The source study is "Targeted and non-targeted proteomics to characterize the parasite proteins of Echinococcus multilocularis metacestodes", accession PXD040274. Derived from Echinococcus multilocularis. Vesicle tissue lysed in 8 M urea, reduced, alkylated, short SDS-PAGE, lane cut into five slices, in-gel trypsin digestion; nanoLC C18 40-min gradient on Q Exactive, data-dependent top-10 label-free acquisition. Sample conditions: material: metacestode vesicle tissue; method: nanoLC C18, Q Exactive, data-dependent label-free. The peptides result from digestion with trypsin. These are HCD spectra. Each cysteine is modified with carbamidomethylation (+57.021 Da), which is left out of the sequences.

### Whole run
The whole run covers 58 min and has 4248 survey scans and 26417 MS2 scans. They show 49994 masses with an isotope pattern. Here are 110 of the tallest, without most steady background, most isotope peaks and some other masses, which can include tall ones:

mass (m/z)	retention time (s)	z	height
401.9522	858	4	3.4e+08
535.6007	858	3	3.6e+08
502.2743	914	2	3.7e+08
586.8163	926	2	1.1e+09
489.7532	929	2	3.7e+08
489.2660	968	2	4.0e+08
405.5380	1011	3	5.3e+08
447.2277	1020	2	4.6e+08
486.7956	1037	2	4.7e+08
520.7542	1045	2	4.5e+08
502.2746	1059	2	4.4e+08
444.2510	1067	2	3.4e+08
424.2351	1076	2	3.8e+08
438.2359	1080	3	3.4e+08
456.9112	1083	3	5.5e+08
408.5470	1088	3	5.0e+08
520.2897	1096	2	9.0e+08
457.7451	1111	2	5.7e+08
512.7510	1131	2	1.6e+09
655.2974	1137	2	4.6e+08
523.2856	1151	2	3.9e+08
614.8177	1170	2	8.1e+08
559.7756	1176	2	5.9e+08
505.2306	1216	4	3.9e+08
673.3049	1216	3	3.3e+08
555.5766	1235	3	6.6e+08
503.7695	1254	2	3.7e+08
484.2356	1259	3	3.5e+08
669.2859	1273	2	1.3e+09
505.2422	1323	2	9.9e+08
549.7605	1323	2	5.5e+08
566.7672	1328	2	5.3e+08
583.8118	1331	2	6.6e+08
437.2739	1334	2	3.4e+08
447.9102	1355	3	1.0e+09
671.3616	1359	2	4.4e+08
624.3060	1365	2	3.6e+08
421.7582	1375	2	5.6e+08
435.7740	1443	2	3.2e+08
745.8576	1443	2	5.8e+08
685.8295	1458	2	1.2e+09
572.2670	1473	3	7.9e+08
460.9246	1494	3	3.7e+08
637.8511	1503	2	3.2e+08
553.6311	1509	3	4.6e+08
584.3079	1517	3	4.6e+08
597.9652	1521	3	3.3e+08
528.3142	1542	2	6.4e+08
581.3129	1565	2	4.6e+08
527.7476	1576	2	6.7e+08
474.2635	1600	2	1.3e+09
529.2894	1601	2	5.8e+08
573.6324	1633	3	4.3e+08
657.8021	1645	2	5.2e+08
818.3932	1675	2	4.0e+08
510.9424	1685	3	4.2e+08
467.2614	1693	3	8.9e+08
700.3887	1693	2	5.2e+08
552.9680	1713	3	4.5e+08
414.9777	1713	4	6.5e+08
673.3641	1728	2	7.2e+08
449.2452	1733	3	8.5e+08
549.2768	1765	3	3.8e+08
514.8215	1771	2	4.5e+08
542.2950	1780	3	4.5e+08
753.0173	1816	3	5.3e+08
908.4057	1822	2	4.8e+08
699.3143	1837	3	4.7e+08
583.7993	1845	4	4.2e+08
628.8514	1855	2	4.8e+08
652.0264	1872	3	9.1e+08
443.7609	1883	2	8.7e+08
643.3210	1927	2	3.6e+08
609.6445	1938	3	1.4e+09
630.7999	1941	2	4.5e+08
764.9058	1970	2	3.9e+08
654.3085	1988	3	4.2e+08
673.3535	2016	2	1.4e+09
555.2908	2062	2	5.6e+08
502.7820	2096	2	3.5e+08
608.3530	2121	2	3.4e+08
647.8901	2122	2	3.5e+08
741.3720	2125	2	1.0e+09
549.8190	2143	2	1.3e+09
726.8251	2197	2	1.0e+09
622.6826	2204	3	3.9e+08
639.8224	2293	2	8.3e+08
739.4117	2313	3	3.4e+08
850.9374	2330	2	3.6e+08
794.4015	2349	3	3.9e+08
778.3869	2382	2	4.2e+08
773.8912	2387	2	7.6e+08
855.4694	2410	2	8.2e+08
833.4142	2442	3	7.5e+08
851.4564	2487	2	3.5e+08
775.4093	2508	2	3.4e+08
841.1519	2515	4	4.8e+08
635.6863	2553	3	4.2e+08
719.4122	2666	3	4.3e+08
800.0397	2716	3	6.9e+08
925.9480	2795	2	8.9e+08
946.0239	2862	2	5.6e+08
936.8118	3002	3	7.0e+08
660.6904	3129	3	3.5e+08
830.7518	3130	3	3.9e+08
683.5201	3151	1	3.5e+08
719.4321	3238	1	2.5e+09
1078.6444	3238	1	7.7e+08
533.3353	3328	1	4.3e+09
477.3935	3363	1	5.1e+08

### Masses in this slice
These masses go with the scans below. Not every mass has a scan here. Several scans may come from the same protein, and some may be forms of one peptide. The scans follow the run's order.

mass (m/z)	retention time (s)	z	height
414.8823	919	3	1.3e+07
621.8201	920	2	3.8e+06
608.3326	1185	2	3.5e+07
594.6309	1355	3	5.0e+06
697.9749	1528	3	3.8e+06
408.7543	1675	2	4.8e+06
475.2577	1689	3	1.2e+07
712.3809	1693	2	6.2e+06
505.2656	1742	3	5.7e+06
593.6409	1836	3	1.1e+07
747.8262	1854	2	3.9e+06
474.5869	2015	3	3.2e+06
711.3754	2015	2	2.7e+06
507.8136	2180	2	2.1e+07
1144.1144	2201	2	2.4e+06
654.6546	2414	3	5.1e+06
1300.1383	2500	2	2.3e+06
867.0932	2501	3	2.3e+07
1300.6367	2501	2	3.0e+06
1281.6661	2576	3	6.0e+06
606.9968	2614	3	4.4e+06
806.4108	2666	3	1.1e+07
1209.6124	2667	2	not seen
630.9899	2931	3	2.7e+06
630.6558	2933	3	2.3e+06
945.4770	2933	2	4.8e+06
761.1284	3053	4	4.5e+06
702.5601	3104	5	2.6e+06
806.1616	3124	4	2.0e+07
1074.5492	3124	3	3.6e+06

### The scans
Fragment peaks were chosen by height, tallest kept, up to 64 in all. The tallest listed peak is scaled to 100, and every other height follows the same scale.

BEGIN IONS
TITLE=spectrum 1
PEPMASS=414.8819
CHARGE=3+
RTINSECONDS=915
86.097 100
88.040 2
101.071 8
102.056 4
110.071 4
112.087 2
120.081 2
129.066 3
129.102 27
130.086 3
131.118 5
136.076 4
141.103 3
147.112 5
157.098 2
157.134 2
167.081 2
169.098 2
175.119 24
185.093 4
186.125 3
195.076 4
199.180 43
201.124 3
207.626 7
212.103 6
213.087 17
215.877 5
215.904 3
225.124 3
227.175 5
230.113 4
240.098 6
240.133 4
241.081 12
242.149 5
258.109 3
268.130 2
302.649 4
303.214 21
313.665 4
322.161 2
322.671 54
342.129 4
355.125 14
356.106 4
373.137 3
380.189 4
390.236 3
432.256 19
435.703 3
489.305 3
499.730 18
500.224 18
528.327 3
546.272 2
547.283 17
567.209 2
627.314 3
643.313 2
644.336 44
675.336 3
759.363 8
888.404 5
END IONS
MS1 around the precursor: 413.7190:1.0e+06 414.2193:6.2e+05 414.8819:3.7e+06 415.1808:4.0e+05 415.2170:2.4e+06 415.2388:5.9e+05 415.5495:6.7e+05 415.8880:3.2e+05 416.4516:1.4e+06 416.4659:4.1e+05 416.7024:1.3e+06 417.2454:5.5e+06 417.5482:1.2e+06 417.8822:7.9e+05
Identified fragments:
m/z 175.119: y1
m/z 303.214: y2
m/z 432.256: y3
m/z 547.283: y4
m/z 644.336: y5
m/z 322.671: y5²⁺
m/z 759.363: y6
m/z 380.189: y6²⁺
m/z 888.404: y7
m/z 227.175: b2
m/z 207.626: y3-H2O²⁺
m/z 627.314: y5-NH3
m/z 313.665: y5-H2O²⁺
m/z 435.703: y7-H2O²⁺
m/z 499.730: y8-H2O²⁺
m/z 500.224: y8-NH3²⁺
m/z 199.180: a2
m/z 185.093: internal DP-CO
m/z 213.087: internal DP
m/z 230.113: internal QE-CO
m/z 240.098: internal QE-H2O
m/z 242.149: internal IQ
m/z 258.109: internal QE
m/z 342.129: internal EDP
m/z 355.125: internal QED-H2O
m/z 373.137: internal QED
m/z 86.097: imm L/I
m/z 88.040: imm D
m/z 101.071: imm Q
m/z 102.056: imm E
m/z 112.087: imm R-NH3
Candidate peptides: {"LIQEDPDEKR": 0.99}

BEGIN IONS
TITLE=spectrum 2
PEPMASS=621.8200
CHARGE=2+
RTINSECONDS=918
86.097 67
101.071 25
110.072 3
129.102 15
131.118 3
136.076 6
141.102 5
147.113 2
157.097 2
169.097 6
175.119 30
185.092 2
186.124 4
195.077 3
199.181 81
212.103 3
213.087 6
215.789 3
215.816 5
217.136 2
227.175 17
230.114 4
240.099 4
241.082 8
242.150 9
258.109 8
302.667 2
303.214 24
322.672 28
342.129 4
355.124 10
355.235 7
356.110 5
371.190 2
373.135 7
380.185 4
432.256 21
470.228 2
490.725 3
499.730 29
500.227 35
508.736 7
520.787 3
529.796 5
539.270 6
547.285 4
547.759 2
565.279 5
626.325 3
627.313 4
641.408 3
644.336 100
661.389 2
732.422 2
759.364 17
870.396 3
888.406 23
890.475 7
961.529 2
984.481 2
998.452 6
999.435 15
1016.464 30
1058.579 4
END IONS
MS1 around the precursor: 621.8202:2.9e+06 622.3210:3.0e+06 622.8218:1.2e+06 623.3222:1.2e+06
Same neutral mass as scan 1, in a different charge state and at about the same time. Shared peaks include scan 1's y2, y3, y4, y5, y5²⁺, y6, y6²⁺ and y7.
Identified fragments:
m/z 175.119: y1
m/z 303.214: y2
m/z 432.256: y3
m/z 547.285: y4
m/z 644.336: y5
m/z 322.672: y5²⁺
m/z 759.364: y6
m/z 380.185: y6²⁺
m/z 888.406: y7
m/z 1016.464: y8
m/z 508.736: y8²⁺
m/z 565.279: y9²⁺
m/z 227.175: b2
m/z 355.235: b3
m/z 626.325: y5-H2O
m/z 627.313: y5-NH3
m/z 870.396: y7-H2O
m/z 998.452: y8-H2O
m/z 999.435: y8-NH3
m/z 499.730: y8-H2O²⁺
m/z 500.227: y8-NH3²⁺
m/z 199.181: a2
m/z 185.092: internal DP-CO
m/z 213.087: internal DP
m/z 230.114: internal QE-CO
m/z 240.099: internal QE-H2O
m/z 242.150: internal IQ
m/z 258.109: internal QE
m/z 342.129: internal EDP
m/z 355.124: internal QED-H2O
m/z 371.190: internal IQE
m/z 373.135: internal QED
m/z 470.228: internal PDEK
m/z 86.097: imm L/I
m/z 101.071: imm Q
Candidate peptides: {"LIQEDPDEKR": 0.99}

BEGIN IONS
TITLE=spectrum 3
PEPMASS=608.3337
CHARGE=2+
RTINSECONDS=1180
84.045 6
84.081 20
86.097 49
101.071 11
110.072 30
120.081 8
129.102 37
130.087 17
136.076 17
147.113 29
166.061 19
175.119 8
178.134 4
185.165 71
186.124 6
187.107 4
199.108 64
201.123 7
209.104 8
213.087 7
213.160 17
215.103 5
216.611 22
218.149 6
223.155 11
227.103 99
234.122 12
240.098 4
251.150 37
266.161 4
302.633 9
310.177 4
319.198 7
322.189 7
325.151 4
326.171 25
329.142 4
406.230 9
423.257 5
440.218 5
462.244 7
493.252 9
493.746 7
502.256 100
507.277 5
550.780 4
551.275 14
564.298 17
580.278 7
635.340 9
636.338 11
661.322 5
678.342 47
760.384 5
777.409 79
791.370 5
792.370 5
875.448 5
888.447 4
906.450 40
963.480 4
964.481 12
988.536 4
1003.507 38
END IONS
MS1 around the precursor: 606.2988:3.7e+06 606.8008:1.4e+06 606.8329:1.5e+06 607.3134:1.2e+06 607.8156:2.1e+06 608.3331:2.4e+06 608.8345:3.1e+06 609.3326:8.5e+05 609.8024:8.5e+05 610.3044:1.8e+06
Identified fragments:
m/z 147.113: y1
m/z 218.149: y2
m/z 319.198: y3
m/z 406.230: y4
m/z 507.277: y5
m/z 564.298: y6
m/z 678.342: y7
m/z 777.409: y8
m/z 906.450: y9
m/z 1003.507: y10
m/z 502.256: y10²⁺
m/z 213.160: b2
m/z 129.102: y1-H2O
m/z 130.087: y1-NH3
m/z 201.123: y2-NH3
m/z 760.384: y8-NH3
m/z 888.447: y9-H2O
m/z 493.252: y10-H2O²⁺
m/z 493.746: y10-NH3²⁺
m/z 635.340: b6-NH3
m/z 185.165: a2
m/z 199.108: internal PE-CO
m/z 227.103: internal PE
m/z 326.171: internal VPE
m/z 84.045: imm E-H2O
m/z 84.081: imm K-NH3
m/z 86.097: imm L/I
Candidate peptides: {"LVPEVNGTSTAK": 0.99}

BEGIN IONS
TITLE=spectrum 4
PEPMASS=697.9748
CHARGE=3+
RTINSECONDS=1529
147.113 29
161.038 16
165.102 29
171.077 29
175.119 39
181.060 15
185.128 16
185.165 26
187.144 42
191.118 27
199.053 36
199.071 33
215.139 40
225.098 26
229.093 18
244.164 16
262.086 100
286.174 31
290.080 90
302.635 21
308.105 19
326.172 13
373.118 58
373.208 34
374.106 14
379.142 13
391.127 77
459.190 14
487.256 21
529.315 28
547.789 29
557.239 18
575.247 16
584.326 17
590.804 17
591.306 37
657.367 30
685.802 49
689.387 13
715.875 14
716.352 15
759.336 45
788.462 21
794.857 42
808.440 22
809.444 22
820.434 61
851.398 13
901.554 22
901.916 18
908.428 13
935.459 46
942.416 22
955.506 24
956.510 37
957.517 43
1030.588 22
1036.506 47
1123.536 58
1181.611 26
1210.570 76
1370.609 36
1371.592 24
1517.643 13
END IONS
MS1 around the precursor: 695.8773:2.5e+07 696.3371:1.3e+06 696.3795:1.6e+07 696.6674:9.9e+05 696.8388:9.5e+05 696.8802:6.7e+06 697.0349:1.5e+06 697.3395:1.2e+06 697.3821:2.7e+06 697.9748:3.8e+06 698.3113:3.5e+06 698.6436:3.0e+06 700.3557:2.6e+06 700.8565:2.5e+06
Identified fragments:
m/z 147.113: y1
m/z 373.208: y3
m/z 529.315: y4
m/z 657.367: y5
m/z 820.434: y6
m/z 935.459: y7
m/z 1036.506: y8
m/z 1123.536: y9
m/z 1210.570: y10
m/z 1370.609: y11
m/z 685.802: y11²⁺
m/z 759.336: y12²⁺
m/z 794.857: y13²⁺
m/z 851.398: y14²⁺
m/z 901.916: y15²⁺
m/z 290.080: b2
m/z 391.127: b3
m/z 575.247: b5
m/z 373.118: b3-H2O
m/z 557.239: b5-H2O
m/z 262.086: a2
m/z 185.128: internal LA
m/z 187.144: internal TL-CO
m/z 215.139: internal TL
m/z 286.174: internal TLA
m/z 308.105: internal FC
m/z 379.142: internal AFC
Candidate peptides: {"CETLAFCSSTDYQRPEK": 0.99}

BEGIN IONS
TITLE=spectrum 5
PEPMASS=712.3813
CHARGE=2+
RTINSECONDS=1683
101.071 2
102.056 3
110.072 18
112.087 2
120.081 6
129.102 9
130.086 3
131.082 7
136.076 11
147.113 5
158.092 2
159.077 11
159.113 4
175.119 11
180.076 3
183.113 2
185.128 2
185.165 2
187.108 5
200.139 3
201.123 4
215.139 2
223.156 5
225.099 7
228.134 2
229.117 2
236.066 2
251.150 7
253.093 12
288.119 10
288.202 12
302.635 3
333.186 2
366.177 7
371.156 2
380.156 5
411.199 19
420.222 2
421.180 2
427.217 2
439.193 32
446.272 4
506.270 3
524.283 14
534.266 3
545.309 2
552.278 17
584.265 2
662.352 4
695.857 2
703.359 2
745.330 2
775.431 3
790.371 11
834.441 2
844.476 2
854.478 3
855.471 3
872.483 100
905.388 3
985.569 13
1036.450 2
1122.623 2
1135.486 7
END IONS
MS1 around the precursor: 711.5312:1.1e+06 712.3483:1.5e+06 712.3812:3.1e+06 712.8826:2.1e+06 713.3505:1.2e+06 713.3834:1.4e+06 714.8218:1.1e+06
Identified fragments:
m/z 175.119: y1
m/z 333.186: y3
m/z 446.272: y4
m/z 662.352: y6
m/z 775.431: y7
m/z 872.483: y8
m/z 985.569: y9
m/z 1122.623: y10
m/z 187.108: b2
m/z 439.193: b4
m/z 552.278: b5
m/z 158.092: y1-NH3
m/z 854.478: y8-H2O
m/z 421.180: b4-H2O
m/z 534.266: b5-H2O
m/z 159.113: a2
m/z 411.199: a4
m/z 524.283: a5
m/z 131.082: internal SA-CO
m/z 159.077: internal SA
m/z 183.113: internal IS-H2O
m/z 201.123: internal IS
m/z 223.156: internal HL-CO
m/z 225.099: internal DH-CO
m/z 251.150: internal HL
m/z 253.093: internal DH
m/z 366.177: internal DHL
m/z 427.217: internal PISE
m/z 102.056: imm E
m/z 110.072: imm H
m/z 112.087: imm R-NH3
Candidate peptides: {"SVDHLPISEISAR": 0.99}

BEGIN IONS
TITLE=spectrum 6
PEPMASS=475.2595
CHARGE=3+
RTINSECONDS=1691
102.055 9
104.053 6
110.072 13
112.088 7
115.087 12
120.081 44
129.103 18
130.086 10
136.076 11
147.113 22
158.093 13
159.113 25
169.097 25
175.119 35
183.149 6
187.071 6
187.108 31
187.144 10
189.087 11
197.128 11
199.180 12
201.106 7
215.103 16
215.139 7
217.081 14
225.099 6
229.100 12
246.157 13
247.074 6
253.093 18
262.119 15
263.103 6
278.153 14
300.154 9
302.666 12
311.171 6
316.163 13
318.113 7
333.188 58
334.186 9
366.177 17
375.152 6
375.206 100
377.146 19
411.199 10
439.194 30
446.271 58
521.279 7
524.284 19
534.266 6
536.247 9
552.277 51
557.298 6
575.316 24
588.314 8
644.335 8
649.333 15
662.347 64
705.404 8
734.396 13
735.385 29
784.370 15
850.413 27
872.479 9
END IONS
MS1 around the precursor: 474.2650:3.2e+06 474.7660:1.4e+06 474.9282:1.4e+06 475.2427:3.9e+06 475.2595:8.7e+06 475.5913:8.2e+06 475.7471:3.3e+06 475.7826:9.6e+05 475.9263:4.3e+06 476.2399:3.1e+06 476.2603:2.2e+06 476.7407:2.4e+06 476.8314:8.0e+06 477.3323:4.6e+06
Same neutral mass as scan 5, at another charge and at about the same time. Recurring here: that scan's b2, b4, b5, y1, y3, y4, y6 and y8.
Identified fragments:
m/z 175.119: y1
m/z 246.157: y2
m/z 333.188: y3
m/z 446.271: y4
m/z 575.316: y5
m/z 662.347: y6
m/z 872.479: y8
m/z 187.108: b2
m/z 439.194: b4
m/z 552.277: b5
m/z 649.333: b6
m/z 158.093: y1-NH3
m/z 316.163: y3-NH3
m/z 557.298: y5-H2O
m/z 644.335: y6-H2O
m/z 169.097: b2-H2O
m/z 534.266: b5-H2O
m/z 159.113: a2
m/z 411.199: a4
m/z 524.284: a5
m/z 189.087: internal SE-CO
m/z 217.081: internal SE
m/z 225.099: internal DH-CO
m/z 253.093: internal DH
m/z 366.177: internal DHL
m/z 102.055: imm E
m/z 110.072: imm H
m/z 112.088: imm R-NH3
Candidate peptides: {"SVDHLPISEISAR": 0.90}
Likely interfering peptide: VDFNVPMK (2+), giving y1 147.113, b2 215.103, y2 278.153, y3 375.206, y5 588.314, y6 735.385, y7 850.413

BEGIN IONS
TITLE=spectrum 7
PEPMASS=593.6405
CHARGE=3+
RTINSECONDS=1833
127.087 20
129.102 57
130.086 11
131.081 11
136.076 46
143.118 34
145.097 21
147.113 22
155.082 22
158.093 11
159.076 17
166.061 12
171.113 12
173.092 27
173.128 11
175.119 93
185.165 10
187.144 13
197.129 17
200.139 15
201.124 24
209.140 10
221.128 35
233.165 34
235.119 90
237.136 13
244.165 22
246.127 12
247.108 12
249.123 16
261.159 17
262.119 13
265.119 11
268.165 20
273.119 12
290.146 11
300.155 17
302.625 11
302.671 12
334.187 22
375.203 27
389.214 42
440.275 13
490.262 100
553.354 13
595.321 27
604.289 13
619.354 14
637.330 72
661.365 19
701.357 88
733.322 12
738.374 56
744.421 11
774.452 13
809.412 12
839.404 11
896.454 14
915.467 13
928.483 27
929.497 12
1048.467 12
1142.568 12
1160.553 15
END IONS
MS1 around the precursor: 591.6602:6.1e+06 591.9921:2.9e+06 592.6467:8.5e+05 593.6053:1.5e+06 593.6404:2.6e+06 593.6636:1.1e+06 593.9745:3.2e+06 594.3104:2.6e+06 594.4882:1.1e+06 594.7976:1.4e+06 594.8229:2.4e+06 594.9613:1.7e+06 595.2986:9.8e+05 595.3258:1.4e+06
Identified fragments:
m/z 175.119: y1
m/z 290.146: y2
m/z 389.214: y3
m/z 490.262: y4
m/z 637.330: y5
m/z 738.374: y6
m/z 809.412: y7
m/z 896.454: y8
m/z 1160.553: y10
m/z 173.092: b2
m/z 619.354: b6
m/z 158.093: y1-NH3
m/z 273.119: y2-NH3
m/z 155.082: b2-H2O
m/z 268.165: b3-H2O
m/z 145.097: a2
m/z 334.187: internal PHV
m/z 136.076: imm Y
Candidate peptides: {"ATIPHVYTSATFTVDR": 0.99}

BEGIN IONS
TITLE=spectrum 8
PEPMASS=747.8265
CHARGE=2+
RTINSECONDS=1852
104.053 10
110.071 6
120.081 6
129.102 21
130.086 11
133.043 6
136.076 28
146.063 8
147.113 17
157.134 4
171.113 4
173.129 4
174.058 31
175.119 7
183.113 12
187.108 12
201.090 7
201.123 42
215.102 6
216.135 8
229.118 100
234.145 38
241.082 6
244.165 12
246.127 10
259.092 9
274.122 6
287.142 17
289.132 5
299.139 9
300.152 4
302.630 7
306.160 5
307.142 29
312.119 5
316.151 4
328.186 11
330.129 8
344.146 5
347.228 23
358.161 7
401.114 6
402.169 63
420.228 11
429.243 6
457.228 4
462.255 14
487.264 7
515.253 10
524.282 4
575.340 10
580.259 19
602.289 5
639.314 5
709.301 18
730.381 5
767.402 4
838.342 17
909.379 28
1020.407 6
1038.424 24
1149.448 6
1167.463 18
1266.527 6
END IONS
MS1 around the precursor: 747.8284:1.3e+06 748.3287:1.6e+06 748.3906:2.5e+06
Identified fragments:
m/z 147.113: y1
m/z 307.142: y2
m/z 420.228: y3
m/z 580.259: y4
m/z 709.301: y5
m/z 838.342: y6
m/z 909.379: y7
m/z 1038.424: y8
m/z 1167.463: y9
m/z 1266.527: y10
m/z 229.118: b2
m/z 328.186: b3
m/z 457.228: b4
m/z 129.102: y1-H2O
m/z 130.086: y1-NH3
m/z 289.132: y2-H2O
m/z 1020.407: y8-H2O
m/z 1149.448: y9-H2O
m/z 201.123: a2
m/z 187.108: internal DV-CO
m/z 215.102: internal DV
m/z 241.082: internal EE-H2O
m/z 246.127: internal CL-CO
m/z 259.092: internal EE
m/z 274.122: internal CL
m/z 312.119: internal EEA-H2O
m/z 330.129: internal EEA
m/z 344.146: internal DVE
m/z 358.161: internal VEE
m/z 133.043: imm C(cam)
Candidate peptides: {"LDVEEAEECLCK": 0.99}

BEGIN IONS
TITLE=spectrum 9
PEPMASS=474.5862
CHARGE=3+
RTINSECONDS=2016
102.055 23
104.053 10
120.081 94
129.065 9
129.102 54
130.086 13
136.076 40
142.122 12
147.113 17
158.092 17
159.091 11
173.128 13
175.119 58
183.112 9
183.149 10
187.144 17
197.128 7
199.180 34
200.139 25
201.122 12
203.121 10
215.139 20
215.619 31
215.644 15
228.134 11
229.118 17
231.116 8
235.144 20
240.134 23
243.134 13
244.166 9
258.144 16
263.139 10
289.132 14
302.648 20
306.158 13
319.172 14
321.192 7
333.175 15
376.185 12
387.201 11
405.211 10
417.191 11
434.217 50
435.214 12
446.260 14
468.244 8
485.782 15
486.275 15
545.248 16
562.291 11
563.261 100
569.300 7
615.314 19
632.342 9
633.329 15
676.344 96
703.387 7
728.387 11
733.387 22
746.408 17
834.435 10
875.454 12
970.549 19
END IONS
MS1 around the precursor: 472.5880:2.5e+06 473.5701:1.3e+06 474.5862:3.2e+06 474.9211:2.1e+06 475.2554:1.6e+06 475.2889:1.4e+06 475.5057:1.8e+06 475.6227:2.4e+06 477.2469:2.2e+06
Identified fragments:
m/z 175.119: y1
m/z 306.158: y2
m/z 434.217: y3
m/z 563.261: y4
m/z 676.344: y5
m/z 258.144: b2
m/z 633.329: b5
m/z 746.408: b6
m/z 158.092: y1-NH3
m/z 289.132: y2-NH3
m/z 417.191: y3-NH3
m/z 545.248: y4-H2O
m/z 240.134: b2-H2O
m/z 468.244: b4-H2O
m/z 615.314: b5-H2O
m/z 102.055: a1
m/z 201.122: internal VE-CO
m/z 215.139: internal LE-CO
m/z 229.118: internal VE
m/z 243.134: internal LE
m/z 376.185: internal VEF
m/z 104.053: imm M
m/z 120.081: imm F
Candidate peptides: {"EKVEFILEQMR": 0.99}

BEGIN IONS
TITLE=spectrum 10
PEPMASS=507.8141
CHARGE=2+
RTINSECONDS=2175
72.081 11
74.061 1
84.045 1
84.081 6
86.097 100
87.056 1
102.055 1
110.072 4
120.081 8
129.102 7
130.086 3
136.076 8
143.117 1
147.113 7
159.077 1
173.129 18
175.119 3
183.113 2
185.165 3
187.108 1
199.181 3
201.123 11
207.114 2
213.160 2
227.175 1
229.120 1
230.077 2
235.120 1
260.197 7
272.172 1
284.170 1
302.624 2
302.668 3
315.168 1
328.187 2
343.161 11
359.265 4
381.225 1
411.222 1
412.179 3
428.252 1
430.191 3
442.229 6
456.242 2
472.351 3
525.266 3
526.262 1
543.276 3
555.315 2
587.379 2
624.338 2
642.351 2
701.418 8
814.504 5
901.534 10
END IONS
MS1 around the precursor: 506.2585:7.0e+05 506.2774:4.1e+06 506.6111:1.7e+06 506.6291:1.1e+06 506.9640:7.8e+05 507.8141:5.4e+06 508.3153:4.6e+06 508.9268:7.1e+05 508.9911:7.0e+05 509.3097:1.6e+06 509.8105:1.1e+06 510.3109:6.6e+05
Identified fragments:
m/z 147.113: y1
m/z 260.197: y2
m/z 359.265: y3
m/z 472.351: y4
m/z 587.379: y5
m/z 701.418: y6
m/z 814.504: y7
m/z 901.534: y8
m/z 201.123: b2
m/z 428.252: b4
m/z 543.276: b5
m/z 129.102: y1-H2O
m/z 130.086: y1-NH3
m/z 183.113: b2-H2O
m/z 411.222: b4-NH3
m/z 525.266: b5-H2O
m/z 173.129: a2
m/z 185.165: internal LV-CO
m/z 213.160: internal LV
m/z 229.120: internal DL
m/z 230.077: internal ND
m/z 315.168: internal SIN
m/z 328.187: internal DLV
m/z 343.161: internal IND
m/z 430.191: internal SIND
m/z 442.229: internal NDLV
m/z 456.242: internal INDL
m/z 72.081: imm V
m/z 84.081: imm K-NH3
m/z 86.097: imm L/I
m/z 87.056: imm N
Candidate peptides: {"ISINDLVLK": 0.99}

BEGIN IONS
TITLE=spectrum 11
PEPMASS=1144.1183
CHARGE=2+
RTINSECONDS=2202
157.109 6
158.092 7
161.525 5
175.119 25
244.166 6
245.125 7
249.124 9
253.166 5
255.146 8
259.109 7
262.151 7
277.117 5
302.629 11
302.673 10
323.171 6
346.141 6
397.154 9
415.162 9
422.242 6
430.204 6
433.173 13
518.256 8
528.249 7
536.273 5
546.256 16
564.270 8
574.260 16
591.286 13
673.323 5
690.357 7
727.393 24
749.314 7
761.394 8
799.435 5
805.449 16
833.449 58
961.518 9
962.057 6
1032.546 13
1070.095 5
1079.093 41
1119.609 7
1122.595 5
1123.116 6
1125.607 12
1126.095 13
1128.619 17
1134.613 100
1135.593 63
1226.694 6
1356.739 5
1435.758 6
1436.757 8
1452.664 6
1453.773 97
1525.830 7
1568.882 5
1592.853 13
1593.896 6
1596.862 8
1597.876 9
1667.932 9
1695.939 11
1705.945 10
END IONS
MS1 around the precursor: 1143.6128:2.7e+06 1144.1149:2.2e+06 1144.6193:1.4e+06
Identified fragments:
m/z 175.119: y1
m/z 262.151: y2
m/z 591.286: y6
m/z 690.357: y7
m/z 761.394: y8
m/z 961.518: y10
m/z 1032.546: y11
m/z 1356.739: y14
m/z 1453.773: y15
m/z 727.393: y15²⁺
m/z 805.449: y16²⁺
m/z 962.057: y19²⁺
m/z 1079.093: y21²⁺
m/z 277.117: b2
m/z 564.270: b5
m/z 833.449: b7
m/z 1525.830: b14
m/z 1596.862: b15
m/z 1695.939: b16
m/z 157.109: y1-H2O
m/z 158.092: y1-NH3
m/z 245.125: y2-NH3
m/z 430.204: y4-NH3
m/z 574.260: y6-NH3
m/z 673.323: y7-NH3
m/z 1435.758: y15-H2O
m/z 1436.757: y15-NH3
m/z 1592.853: y16-NH3
m/z 1705.945: y17-NH3
m/z 1070.095: y21-H2O²⁺
m/z 259.109: b2-H2O
m/z 346.141: b3-H2O
m/z 433.173: b4-H2O
m/z 546.256: b5-H2O
m/z 249.124: a2
m/z 536.273: a5
m/z 1568.882: a15
m/z 1134.613: p-H2O²⁺
m/z 323.171: internal PPQ
m/z 422.242: internal PPQV
m/z 1597.876: b15 isotope
Candidate peptides: {"EFSSIIRPPQVASLAVGSGQSR selected as M+1": 0.99}

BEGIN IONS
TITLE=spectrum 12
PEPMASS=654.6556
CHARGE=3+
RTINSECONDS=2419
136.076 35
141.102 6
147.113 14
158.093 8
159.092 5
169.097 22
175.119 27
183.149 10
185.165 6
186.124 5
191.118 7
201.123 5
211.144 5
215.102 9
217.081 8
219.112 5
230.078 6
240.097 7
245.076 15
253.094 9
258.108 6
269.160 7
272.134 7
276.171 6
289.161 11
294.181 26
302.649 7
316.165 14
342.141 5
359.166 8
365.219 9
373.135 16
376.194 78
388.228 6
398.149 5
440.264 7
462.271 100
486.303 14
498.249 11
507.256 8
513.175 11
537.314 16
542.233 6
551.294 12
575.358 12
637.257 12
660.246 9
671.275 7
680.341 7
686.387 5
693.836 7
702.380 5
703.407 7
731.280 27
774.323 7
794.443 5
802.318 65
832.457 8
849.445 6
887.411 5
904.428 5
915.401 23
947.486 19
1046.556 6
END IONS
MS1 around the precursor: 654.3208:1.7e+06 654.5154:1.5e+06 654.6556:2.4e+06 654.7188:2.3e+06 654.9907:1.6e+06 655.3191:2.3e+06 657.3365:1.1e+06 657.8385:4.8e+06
Identified fragments:
m/z 147.113: y1
m/z 294.181: y2
m/z 365.219: y3
m/z 462.271: y4
m/z 575.358: y5
m/z 703.407: y6
m/z 832.457: y7
m/z 947.486: y8
m/z 1046.556: y9
m/z 398.149: b3
m/z 513.175: b4
m/z 660.246: b5
m/z 731.280: b6
m/z 802.318: b7
m/z 915.401: b8
m/z 276.171: y2-H2O
m/z 686.387: y6-NH3
m/z 774.323: a7
m/z 887.411: a8
m/z 141.102: internal PA-CO
m/z 169.097: internal PA
m/z 183.149: internal IP-CO
m/z 191.118: internal FA-CO
m/z 211.144: internal IP
m/z 215.102: internal VD
m/z 217.081: internal DE-CO
m/z 219.112: internal FA
m/z 240.097: internal EQ-H2O
m/z 245.076: internal DE
m/z 253.094: internal HD
m/z 258.108: internal EQ
m/z 316.165: internal PAF
m/z 373.135: internal DEQ
Candidate peptides: {"MEHDFAAIVDEQIPAFK selected as M+1": 0.99}

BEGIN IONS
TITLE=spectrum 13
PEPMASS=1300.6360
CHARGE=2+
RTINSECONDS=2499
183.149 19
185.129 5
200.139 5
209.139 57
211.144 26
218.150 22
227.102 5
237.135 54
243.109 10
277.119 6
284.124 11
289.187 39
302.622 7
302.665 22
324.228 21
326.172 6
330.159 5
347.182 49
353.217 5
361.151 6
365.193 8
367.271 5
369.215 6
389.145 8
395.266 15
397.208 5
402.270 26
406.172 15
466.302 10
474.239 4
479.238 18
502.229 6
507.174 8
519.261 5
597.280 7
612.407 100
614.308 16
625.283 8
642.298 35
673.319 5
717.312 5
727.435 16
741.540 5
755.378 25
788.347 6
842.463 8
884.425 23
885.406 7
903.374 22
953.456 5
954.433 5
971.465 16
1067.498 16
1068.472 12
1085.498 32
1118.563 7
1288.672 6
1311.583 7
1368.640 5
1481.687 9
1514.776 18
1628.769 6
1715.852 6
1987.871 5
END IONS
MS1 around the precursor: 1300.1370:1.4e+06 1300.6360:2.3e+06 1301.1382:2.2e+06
Identified fragments:
m/z 218.150: y2
m/z 289.187: y3
m/z 402.270: y4
m/z 612.407: y6
m/z 727.435: y7
m/z 842.463: y8
m/z 1118.563: y10
m/z 1288.672: y12
m/z 1514.776: y14
m/z 1715.852: y16
m/z 237.135: b2
m/z 365.193: b3
m/z 479.238: b4
m/z 642.298: b5
m/z 755.378: b6
m/z 884.425: b7
m/z 971.465: b8
m/z 1085.498: b9
m/z 1311.583: b11
m/z 1481.687: b13
m/z 1628.769: b14
m/z 1987.871: b17
m/z 200.139: y2-H2O
m/z 347.182: b3-H2O
m/z 953.456: b8-H2O
m/z 954.433: b8-NH3
m/z 1067.498: b9-H2O
m/z 1068.472: b9-NH3
m/z 209.139: a2
m/z 614.308: a5
m/z 183.149: internal PL-CO
m/z 185.129: internal LA
m/z 211.144: internal PL
m/z 227.102: internal PE
m/z 243.109: internal QN
m/z 277.119: internal FE
m/z 284.124: internal PEG
m/z 324.228: internal PLL
m/z 326.172: internal DPL
m/z 395.266: internal PLLA
m/z 397.208: internal PEGL
m/z 406.172: internal QNY
m/z 466.302: internal PLLAA
m/z 507.174: internal FEDD
m/z 673.319: internal PEGLFE
Candidate peptides: {"HVQNYLESNPEGLFEDDPLLAAK selected as M+1": 0.99}

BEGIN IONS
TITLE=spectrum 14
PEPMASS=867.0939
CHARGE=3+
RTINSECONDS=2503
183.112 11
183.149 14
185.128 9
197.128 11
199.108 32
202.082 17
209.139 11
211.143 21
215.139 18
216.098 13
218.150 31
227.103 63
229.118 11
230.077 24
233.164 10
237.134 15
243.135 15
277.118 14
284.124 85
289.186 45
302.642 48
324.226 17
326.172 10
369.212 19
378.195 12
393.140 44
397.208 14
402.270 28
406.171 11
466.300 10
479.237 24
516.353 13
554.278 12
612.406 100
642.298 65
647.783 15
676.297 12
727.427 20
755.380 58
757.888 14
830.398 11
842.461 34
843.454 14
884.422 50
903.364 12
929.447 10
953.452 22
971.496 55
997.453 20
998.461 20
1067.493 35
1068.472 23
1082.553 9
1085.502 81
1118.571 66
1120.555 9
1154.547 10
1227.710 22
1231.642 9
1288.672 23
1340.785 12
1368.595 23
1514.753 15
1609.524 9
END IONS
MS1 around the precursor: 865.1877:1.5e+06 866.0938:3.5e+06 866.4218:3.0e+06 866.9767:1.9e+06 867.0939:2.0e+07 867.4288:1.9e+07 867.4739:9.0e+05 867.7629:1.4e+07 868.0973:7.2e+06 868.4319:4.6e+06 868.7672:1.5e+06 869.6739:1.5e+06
Identified fragments:
m/z 218.150: y2
m/z 289.186: y3
m/z 402.270: y4
m/z 612.406: y6
m/z 727.427: y7
m/z 842.461: y8
m/z 971.496: y9
m/z 1118.571: y10
m/z 1231.642: y11
m/z 1288.672: y12
m/z 1514.753: y14
m/z 757.888: y14²⁺
m/z 237.134: b2
m/z 479.237: b4
m/z 642.298: b5
m/z 755.380: b6
m/z 378.195: b6²⁺
m/z 884.422: b7
m/z 1085.502: b9
m/z 953.452: b8-H2O
m/z 1067.493: b9-H2O
m/z 1068.472: b9-NH3
m/z 647.783: b11-NH3²⁺
m/z 676.297: b12-NH3²⁺
m/z 209.139: a2
m/z 183.149: internal PL-CO
m/z 185.128: internal LA
m/z 199.108: internal PE-CO
m/z 202.082: internal SN
m/z 211.143: internal PL
m/z 215.139: internal LE-CO
m/z 227.103: internal PE
m/z 243.135: internal LE
m/z 277.118: internal FE
m/z 284.124: internal PEG
m/z 324.226: internal PLL
m/z 326.172: internal DPL
m/z 397.208: internal PEGL
m/z 406.171: internal QNY
m/z 466.300: internal PLLAA
Candidate peptides: {"HVQNYLESNPEGLFEDDPLLAAK": 0.99}

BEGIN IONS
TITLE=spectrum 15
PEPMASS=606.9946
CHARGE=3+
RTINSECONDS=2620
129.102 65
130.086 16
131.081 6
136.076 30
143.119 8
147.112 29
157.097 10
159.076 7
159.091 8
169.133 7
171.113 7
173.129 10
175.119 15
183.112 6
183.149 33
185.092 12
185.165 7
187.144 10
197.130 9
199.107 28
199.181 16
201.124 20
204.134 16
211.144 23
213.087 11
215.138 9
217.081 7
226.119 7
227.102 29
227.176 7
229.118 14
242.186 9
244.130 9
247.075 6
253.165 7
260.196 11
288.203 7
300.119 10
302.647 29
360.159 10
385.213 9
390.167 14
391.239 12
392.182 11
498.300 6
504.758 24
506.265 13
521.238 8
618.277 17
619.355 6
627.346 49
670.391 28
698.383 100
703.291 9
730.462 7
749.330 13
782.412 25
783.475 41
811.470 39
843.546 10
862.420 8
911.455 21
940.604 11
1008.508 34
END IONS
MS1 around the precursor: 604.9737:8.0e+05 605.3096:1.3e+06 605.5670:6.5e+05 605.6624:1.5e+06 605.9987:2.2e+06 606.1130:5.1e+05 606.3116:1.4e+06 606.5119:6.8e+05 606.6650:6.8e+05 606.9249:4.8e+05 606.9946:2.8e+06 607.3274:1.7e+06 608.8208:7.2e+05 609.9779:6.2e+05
Identified fragments:
m/z 147.112: y1
m/z 260.196: y2
m/z 391.239: y3
m/z 506.265: y4
m/z 619.355: y5
m/z 782.412: y6
m/z 911.455: y7
m/z 1008.508: y8
m/z 504.758: y8²⁺
m/z 498.300: b4
m/z 627.346: b5
m/z 698.383: b6
m/z 811.470: b7
m/z 129.102: y1-H2O
m/z 130.086: y1-NH3
m/z 242.186: y2-H2O
m/z 253.165: b2-NH3
m/z 670.391: a6
m/z 783.475: a7
m/z 360.159: internal LDM
m/z 390.167: internal PEY
m/z 392.182: internal YLD
m/z 618.277: internal PEYLD
m/z 136.076: imm Y
Candidate peptides: {"LRDLEALPEYLDMLK": 0.99}

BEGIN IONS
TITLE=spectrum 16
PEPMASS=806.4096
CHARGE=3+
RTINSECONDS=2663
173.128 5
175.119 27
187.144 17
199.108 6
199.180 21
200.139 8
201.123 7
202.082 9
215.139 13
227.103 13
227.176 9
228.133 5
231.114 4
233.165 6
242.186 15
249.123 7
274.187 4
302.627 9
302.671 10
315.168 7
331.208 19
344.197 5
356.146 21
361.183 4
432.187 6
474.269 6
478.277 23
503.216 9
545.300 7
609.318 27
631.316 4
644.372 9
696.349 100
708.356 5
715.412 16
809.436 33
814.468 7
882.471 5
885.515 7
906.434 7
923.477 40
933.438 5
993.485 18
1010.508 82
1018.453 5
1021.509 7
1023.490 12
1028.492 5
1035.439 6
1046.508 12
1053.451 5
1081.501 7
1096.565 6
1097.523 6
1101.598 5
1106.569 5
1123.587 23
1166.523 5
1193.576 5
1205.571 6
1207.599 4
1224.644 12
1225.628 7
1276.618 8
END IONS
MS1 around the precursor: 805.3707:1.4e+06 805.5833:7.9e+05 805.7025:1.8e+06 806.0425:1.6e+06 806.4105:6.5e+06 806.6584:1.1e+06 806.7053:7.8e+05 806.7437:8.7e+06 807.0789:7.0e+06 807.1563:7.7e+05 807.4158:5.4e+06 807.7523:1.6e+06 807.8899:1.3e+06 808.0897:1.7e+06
Identified fragments:
m/z 175.119: y1
m/z 274.187: y2
m/z 331.208: y3
m/z 478.277: y4
m/z 609.318: y5
m/z 696.349: y6
m/z 809.436: y7
m/z 923.477: y8
m/z 1010.508: y9
m/z 1123.587: y10
m/z 1224.644: y11
m/z 242.186: b2
m/z 1046.508: b10
m/z 1193.576: b11
m/z 993.485: y9-NH3
m/z 1106.569: y10-NH3
m/z 1276.618: b12-H2O
m/z 173.128: internal LS-CO
m/z 187.144: internal TL-CO
m/z 199.108: internal PE-CO
m/z 200.139: internal NL-CO
m/z 201.123: internal LS
m/z 202.082: internal SN
m/z 215.139: internal TL
m/z 227.103: internal PE
m/z 228.133: internal NL
m/z 231.114: internal FT-H2O
m/z 249.123: internal FT
m/z 315.168: internal LSN
m/z 356.146: internal PEE
m/z 503.216: internal PEEF
Candidate peptides: {"LKPEEFTGGSFTLSNLSMFGVR": 0.99}
Likely interfering peptide: LITVEDHGPEGGLSEAVAVALGER (3+), giving b2 227.176, y3 361.183, y4 474.269, y5 545.300, y6 644.372, y7 715.412, y9 885.515, b12 1205.571

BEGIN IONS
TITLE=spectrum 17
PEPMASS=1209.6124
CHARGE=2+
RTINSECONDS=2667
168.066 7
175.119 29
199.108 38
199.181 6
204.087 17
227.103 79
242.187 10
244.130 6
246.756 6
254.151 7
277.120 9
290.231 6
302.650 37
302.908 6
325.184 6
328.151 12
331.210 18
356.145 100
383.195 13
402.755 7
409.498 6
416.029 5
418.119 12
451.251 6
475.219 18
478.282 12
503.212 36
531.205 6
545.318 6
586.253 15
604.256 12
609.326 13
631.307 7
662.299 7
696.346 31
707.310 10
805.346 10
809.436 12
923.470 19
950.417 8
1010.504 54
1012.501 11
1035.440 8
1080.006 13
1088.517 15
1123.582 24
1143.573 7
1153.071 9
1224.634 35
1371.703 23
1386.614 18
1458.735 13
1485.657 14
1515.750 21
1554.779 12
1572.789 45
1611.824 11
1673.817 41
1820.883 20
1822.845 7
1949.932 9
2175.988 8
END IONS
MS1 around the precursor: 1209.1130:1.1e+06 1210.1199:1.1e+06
Identified fragments:
m/z 175.119: y1
m/z 331.210: y3
m/z 478.282: y4
m/z 609.326: y5
m/z 696.346: y6
m/z 809.436: y7
m/z 923.470: y8
m/z 1010.504: y9
m/z 1123.582: y10
m/z 1224.634: y11
m/z 1371.703: y12
m/z 1458.735: y13
m/z 1515.750: y14
m/z 1572.789: y15
m/z 1673.817: y16
m/z 1820.883: y17
m/z 1949.932: y18
m/z 1088.517: y20²⁺
m/z 242.187: b2
m/z 1554.779: y15-H2O
m/z 1080.006: y20-NH3²⁺
m/z 1143.573: y21-H2O²⁺
m/z 451.251: b4-NH3
m/z 199.108: internal PE-CO
m/z 227.103: internal PE
m/z 356.145: internal PEE
m/z 503.212: internal PEEF
m/z 604.256: internal PEEFT
Candidate peptides: {"LKPEEFTGGSFTLSNLSMFGVR selected as M+1": 0.99}

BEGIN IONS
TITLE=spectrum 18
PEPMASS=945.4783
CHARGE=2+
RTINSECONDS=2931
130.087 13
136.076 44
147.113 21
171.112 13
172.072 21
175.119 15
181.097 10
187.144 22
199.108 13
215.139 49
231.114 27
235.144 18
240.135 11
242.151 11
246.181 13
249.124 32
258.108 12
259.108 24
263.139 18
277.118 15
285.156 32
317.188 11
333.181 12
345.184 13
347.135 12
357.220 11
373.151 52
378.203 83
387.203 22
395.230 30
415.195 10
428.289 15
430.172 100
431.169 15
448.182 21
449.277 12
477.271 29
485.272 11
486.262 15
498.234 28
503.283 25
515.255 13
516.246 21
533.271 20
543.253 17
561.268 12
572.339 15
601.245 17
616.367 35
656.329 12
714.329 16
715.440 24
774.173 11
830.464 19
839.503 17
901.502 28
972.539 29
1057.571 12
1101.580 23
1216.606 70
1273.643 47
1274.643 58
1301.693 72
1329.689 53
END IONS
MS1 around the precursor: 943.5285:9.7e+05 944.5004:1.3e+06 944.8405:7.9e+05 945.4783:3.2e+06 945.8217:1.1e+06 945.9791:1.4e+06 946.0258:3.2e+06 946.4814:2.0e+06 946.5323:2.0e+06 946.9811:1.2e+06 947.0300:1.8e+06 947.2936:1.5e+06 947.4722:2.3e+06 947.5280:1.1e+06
Identified fragments:
m/z 147.113: y1
m/z 246.181: y2
m/z 503.283: y4
m/z 616.367: y5
m/z 715.440: y6
m/z 830.464: y7
m/z 901.502: y8
m/z 972.539: y9
m/z 1101.580: y10
m/z 1216.606: y11
m/z 1329.689: y12
m/z 277.118: b2
m/z 448.182: b4
m/z 561.268: b5
m/z 130.087: y1-NH3
m/z 485.272: y4-H2O
m/z 486.262: y4-NH3
m/z 259.108: b2-H2O
m/z 373.151: b3-H2O
m/z 430.172: b4-H2O
m/z 543.253: b5-H2O
m/z 249.124: a2
m/z 533.271: a5
m/z 171.112: internal GL
m/z 172.072: internal NG
m/z 242.151: internal LQ
m/z 258.108: internal QE
m/z 285.156: internal NGL
Candidate peptides: {"EFNGLIDEAADVLQEVK": 0.99}
Likely interfering peptide: TLYVIPFSMGPIGSPLAK (2+), giving b2 215.139, b3 378.203, y4 428.289, b4 477.271, y6 572.339, y9 839.503, y11 1057.571, y13 1301.693

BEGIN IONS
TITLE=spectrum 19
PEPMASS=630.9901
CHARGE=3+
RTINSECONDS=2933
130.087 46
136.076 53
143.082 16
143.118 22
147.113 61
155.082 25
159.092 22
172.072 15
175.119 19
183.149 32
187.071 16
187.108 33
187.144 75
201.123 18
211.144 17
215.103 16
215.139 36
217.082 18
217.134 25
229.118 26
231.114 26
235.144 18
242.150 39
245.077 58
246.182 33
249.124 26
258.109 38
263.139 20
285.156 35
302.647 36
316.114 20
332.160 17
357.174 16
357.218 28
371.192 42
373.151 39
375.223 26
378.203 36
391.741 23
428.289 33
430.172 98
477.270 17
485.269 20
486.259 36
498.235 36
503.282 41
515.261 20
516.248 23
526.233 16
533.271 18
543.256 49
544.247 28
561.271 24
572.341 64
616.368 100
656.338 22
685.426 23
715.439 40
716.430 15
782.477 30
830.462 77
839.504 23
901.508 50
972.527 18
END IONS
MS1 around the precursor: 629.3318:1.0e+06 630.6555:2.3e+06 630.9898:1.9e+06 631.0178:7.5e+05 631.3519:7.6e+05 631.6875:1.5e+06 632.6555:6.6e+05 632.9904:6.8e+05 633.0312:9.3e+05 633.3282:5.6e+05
Identified fragments:
m/z 147.113: y1
m/z 246.182: y2
m/z 375.223: y3
m/z 503.282: y4
m/z 616.368: y5
m/z 715.439: y6
m/z 830.462: y7
m/z 901.508: y8
m/z 972.527: y9
m/z 561.271: b5
m/z 130.087: y1-NH3
m/z 357.218: y3-H2O
m/z 485.269: y4-H2O
m/z 486.259: y4-NH3
m/z 373.151: b3-H2O
m/z 430.172: b4-H2O
m/z 543.256: b5-H2O
m/z 544.247: b5-NH3
m/z 656.338: b6-H2O
m/z 249.124: a2
m/z 533.271: a5
m/z 143.082: internal AA
m/z 172.072: internal NG
m/z 187.071: internal AD
m/z 187.108: internal DV-CO
m/z 201.123: internal ID-CO
m/z 215.103: internal DV
m/z 217.082: internal DE-CO
m/z 229.118: internal ID
m/z 242.150: internal LQ
m/z 245.077: internal DE
m/z 258.109: internal QE
m/z 285.156: internal NGL
m/z 316.114: internal DEA
m/z 371.192: internal LQE
Candidate peptides: {"EFNGLIDEAADVLQEVK selected as M+1": 0.99}

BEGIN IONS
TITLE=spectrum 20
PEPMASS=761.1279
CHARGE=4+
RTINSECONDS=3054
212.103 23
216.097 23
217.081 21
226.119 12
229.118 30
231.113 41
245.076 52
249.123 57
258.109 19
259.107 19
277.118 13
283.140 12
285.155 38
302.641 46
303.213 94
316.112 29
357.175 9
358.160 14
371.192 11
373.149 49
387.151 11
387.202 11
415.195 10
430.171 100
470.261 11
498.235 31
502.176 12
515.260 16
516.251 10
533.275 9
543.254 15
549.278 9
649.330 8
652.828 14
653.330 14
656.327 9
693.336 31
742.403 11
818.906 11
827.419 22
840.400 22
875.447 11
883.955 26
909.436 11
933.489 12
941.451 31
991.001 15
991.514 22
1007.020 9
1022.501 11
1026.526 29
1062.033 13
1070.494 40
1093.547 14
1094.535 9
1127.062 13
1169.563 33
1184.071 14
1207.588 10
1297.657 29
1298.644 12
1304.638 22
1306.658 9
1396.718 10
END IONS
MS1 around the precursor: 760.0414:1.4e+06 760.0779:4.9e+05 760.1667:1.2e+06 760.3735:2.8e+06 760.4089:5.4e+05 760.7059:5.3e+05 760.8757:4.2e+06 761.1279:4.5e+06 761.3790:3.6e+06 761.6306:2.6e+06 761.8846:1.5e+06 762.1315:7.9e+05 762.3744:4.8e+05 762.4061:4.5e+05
Identified fragments:
m/z 303.213: y2
m/z 549.278: y4
m/z 693.336: y6
m/z 840.400: y7
m/z 941.451: y8
m/z 1070.494: y9
m/z 1169.563: y10
m/z 1297.657: y11
m/z 649.330: y11²⁺
m/z 1396.718: y12
m/z 827.419: y14²⁺
m/z 883.955: y15²⁺
m/z 933.489: y16²⁺
m/z 991.001: y17²⁺
m/z 1026.526: y18²⁺
m/z 1062.033: y19²⁺
m/z 1184.071: y21²⁺
m/z 277.118: b2
m/z 818.906: y14-NH3²⁺
m/z 875.447: y15-NH3²⁺
m/z 259.107: b2-H2O
m/z 373.149: b3-H2O
m/z 430.171: b4-H2O
m/z 543.254: b5-H2O
m/z 656.327: b6-H2O
m/z 249.123: a2
m/z 217.081: internal DE-CO
m/z 229.118: internal ID
m/z 245.076: internal DE
m/z 258.109: internal QE
m/z 285.155: internal NGL
m/z 316.112: internal DEA
m/z 357.175: internal QEV
m/z 358.160: internal IDE
m/z 371.192: internal LQE
m/z 387.151: internal DEAA
m/z 470.261: internal VLQE
Candidate peptides: {"EFNGLIDEAADVLQEVKVETFGSMDKR selected as M+1": 0.99}

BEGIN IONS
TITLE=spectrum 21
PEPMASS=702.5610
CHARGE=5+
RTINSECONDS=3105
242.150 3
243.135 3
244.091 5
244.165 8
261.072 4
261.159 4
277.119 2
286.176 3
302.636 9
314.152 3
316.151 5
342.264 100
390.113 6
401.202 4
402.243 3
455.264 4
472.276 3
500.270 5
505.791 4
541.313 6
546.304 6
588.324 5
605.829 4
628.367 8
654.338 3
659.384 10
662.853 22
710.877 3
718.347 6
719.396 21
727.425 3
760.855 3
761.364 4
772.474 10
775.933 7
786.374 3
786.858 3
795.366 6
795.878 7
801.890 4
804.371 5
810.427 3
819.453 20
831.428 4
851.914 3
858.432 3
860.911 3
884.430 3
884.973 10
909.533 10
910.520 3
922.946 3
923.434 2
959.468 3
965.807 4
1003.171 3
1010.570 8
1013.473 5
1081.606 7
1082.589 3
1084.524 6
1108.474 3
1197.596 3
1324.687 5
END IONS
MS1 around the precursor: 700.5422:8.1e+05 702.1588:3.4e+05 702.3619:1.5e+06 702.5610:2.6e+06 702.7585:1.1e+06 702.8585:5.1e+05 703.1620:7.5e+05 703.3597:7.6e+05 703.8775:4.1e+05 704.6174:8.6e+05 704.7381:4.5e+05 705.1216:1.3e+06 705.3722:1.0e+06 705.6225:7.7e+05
Identified fragments:
m/z 546.304: y4
m/z 659.384: y5
m/z 772.474: y6
m/z 909.533: y7
m/z 455.264: y7²⁺
m/z 1010.570: y8
m/z 505.791: y8²⁺
m/z 1081.606: y9
m/z 541.313: y9²⁺
m/z 605.829: y10²⁺
m/z 1324.687: y11
m/z 662.853: y11²⁺
m/z 719.396: y12²⁺
m/z 775.933: y13²⁺
m/z 819.453: y14²⁺
m/z 884.973: y15²⁺
m/z 1003.171: y26³⁺
m/z 286.176: b3
m/z 401.202: b4
m/z 500.270: b5
m/z 654.338: y11-NH3²⁺
m/z 710.877: y12-NH3²⁺
m/z 760.855: b14-H2O²⁺
m/z 761.364: b14-NH3²⁺
m/z 804.371: b15-H2O²⁺
m/z 860.911: b16-H2O²⁺
m/z 472.276: a5
m/z 244.091: internal NE
m/z 316.151: internal TDV
Candidate peptides: {"LATDVLNDWSHNATSLMSLINEATHLINKER selected as M+2": 0.95}

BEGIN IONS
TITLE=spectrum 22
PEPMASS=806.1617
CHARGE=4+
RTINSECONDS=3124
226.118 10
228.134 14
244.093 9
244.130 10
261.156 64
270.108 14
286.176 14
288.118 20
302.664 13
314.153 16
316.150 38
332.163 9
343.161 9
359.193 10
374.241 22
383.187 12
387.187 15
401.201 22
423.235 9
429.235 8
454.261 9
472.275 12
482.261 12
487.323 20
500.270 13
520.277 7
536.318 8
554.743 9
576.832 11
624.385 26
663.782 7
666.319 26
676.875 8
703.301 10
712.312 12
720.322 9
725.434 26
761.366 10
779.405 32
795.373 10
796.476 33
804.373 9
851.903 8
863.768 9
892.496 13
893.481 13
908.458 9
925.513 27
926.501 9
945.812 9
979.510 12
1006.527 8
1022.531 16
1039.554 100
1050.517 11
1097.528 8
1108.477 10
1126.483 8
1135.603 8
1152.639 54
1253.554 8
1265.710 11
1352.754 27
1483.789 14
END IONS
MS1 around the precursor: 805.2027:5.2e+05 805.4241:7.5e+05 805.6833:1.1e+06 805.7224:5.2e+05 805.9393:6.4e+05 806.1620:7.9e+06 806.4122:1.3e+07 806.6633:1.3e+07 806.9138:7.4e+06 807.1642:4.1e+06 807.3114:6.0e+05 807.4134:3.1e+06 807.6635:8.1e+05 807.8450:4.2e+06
Identified fragments:
m/z 261.156: y2
m/z 374.241: y3
m/z 487.323: y4
m/z 624.385: y5
m/z 725.434: y6
m/z 796.476: y7
m/z 925.513: y8
m/z 1039.554: y9
m/z 520.277: y9²⁺
m/z 1152.639: y10
m/z 576.832: y10²⁺
m/z 1265.710: y11
m/z 1352.754: y12
m/z 676.875: y12²⁺
m/z 1483.789: y13
m/z 286.176: b3
m/z 401.201: b4
m/z 500.270: b5
m/z 244.130: y2-NH3
m/z 454.261: y8-H2O²⁺
m/z 1022.531: y9-NH3
m/z 1135.603: y10-NH3
m/z 383.187: b4-H2O
m/z 482.261: b5-H2O
m/z 1097.528: b10-H2O
m/z 761.366: b14-NH3²⁺
m/z 804.373: b15-H2O²⁺
m/z 472.275: a5
m/z 228.134: internal LN
m/z 244.093: internal NE
m/z 270.108: internal ATD-H2O
m/z 288.118: internal ATD
m/z 314.153: internal SLM-H2O
m/z 316.150: internal TDV
m/z 332.163: internal SLM
m/z 343.161: internal LND
m/z 387.187: internal ATDV
m/z 423.235: internal ATHL
m/z 429.235: internal TDVL
Candidate peptides: {"LATDVLNDWSHNATSLMSLINEATHLINK": 0.99}

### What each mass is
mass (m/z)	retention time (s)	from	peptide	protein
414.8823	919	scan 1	LIQEDPDEKR	26S proteasome non ATPase regulatory subunit 12 (A0A068Y1P4)
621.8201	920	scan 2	LIQEDPDEKR	26S proteasome non ATPase regulatory subunit 12 (A0A068Y1P4)
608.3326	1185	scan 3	LVPEVNGTSTAK	Dihydrolipoamide acetyltransferase component of pyruvate dehydrogenase complex (A0A068Y5U3)
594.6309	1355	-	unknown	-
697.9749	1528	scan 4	CETLAFCSSTDYQRPEK	26S proteasome non ATPase regulatory subunit 12 (A0A068Y1P4)
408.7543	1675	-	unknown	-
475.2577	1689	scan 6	SVDHLPISEISAR	Dihydrolipoamide acetyltransferase component of pyruvate dehydrogenase complex (A0A068Y5U3)
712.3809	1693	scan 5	SVDHLPISEISAR	Dihydrolipoamide acetyltransferase component of pyruvate dehydrogenase complex (A0A068Y5U3)
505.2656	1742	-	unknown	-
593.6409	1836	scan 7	ATIPHVYTSATFTVDR	Dihydrolipoamide acetyltransferase component of pyruvate dehydrogenase complex (A0A068Y5U3)
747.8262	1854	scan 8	LDVEEAEECLCK	26S proteasome non ATPase regulatory subunit 12 (A0A068Y1P4)
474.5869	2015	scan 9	EKVEFILEQMR	26S proteasome non ATPase regulatory subunit 12 (A0A068Y1P4)
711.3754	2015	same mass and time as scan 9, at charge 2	EKVEFILEQMR	26S proteasome non ATPase regulatory subunit 12 (A0A068Y1P4)
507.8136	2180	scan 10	ISINDLVLK	Dihydrolipoamide acetyltransferase component of pyruvate dehydrogenase complex (A0A068Y5U3)
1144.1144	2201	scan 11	EFSSIIRPPQVASLAVGSGQSR selected as M+1	Dihydrolipoamide acetyltransferase component of pyruvate dehydrogenase complex (A0A068Y5U3)
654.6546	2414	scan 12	MEHDFAAIVDEQIPAFK selected as M+1	26S proteasome non ATPase regulatory subunit 12 (A0A068Y1P4)
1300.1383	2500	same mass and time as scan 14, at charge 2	HVQNYLESNPEGLFEDDPLLAAK	Dihydrolipoamide acetyltransferase component of pyruvate dehydrogenase complex (A0A068Y5U3)
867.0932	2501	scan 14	HVQNYLESNPEGLFEDDPLLAAK	Dihydrolipoamide acetyltransferase component of pyruvate dehydrogenase complex (A0A068Y5U3)
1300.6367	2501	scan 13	HVQNYLESNPEGLFEDDPLLAAK selected as M+1	Dihydrolipoamide acetyltransferase component of pyruvate dehydrogenase complex (A0A068Y5U3)
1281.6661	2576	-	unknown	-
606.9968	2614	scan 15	LRDLEALPEYLDMLK	26S proteasome non ATPase regulatory subunit 12 (A0A068Y1P4)
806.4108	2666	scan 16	LKPEEFTGGSFTLSNLSMFGVR	Dihydrolipoamide acetyltransferase component of pyruvate dehydrogenase complex (A0A068Y5U3)
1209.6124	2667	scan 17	LKPEEFTGGSFTLSNLSMFGVR selected as M+1	Dihydrolipoamide acetyltransferase component of pyruvate dehydrogenase complex (A0A068Y5U3)
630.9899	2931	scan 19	EFNGLIDEAADVLQEVK selected as M+1	26S proteasome non ATPase regulatory subunit 12 (A0A068Y1P4)
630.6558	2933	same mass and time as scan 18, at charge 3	EFNGLIDEAADVLQEVK	26S proteasome non ATPase regulatory subunit 12 (A0A068Y1P4)
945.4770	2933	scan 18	EFNGLIDEAADVLQEVK	26S proteasome non ATPase regulatory subunit 12 (A0A068Y1P4)
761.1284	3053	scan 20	EFNGLIDEAADVLQEVKVETFGSMDKR selected as M+1	26S proteasome non ATPase regulatory subunit 12 (A0A068Y1P4)
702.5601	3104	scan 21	LATDVLNDWSHNATSLMSLINEATHLINKER selected as M+2	26S proteasome non ATPase regulatory subunit 12 (A0A068Y1P4)
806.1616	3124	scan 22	LATDVLNDWSHNATSLMSLINEATHLINK	26S proteasome non ATPase regulatory subunit 12 (A0A068Y1P4)
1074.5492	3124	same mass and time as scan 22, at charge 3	LATDVLNDWSHNATSLMSLINEATHLINK	26S proteasome non ATPase regulatory subunit 12 (A0A068Y1P4)

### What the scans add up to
- Scans 1, 2, 4, 8, 9, 12, 15, 18, 19, 20, 21 and 22: 10 peptides of 26S proteasome non ATPase regulatory subunit 12 (EmuJ_000421800, A0A068Y1P4). These scans cover residues 6-22, 144-181, 245-254, 283-297, 320-336, 371-382 and 407-437 of its 442 residues.
- Scans 3, 5, 6, 7, 10, 11, 13, 14, 16 and 17: 7 peptides of Dihydrolipoamide acetyltransferase component of pyruvate dehydrogenase complex (A0A068Y5U3). These scans cover residues 274-289, 307-315, 323-334, 363-375, 388-431 and 468-490 of its 501 residues.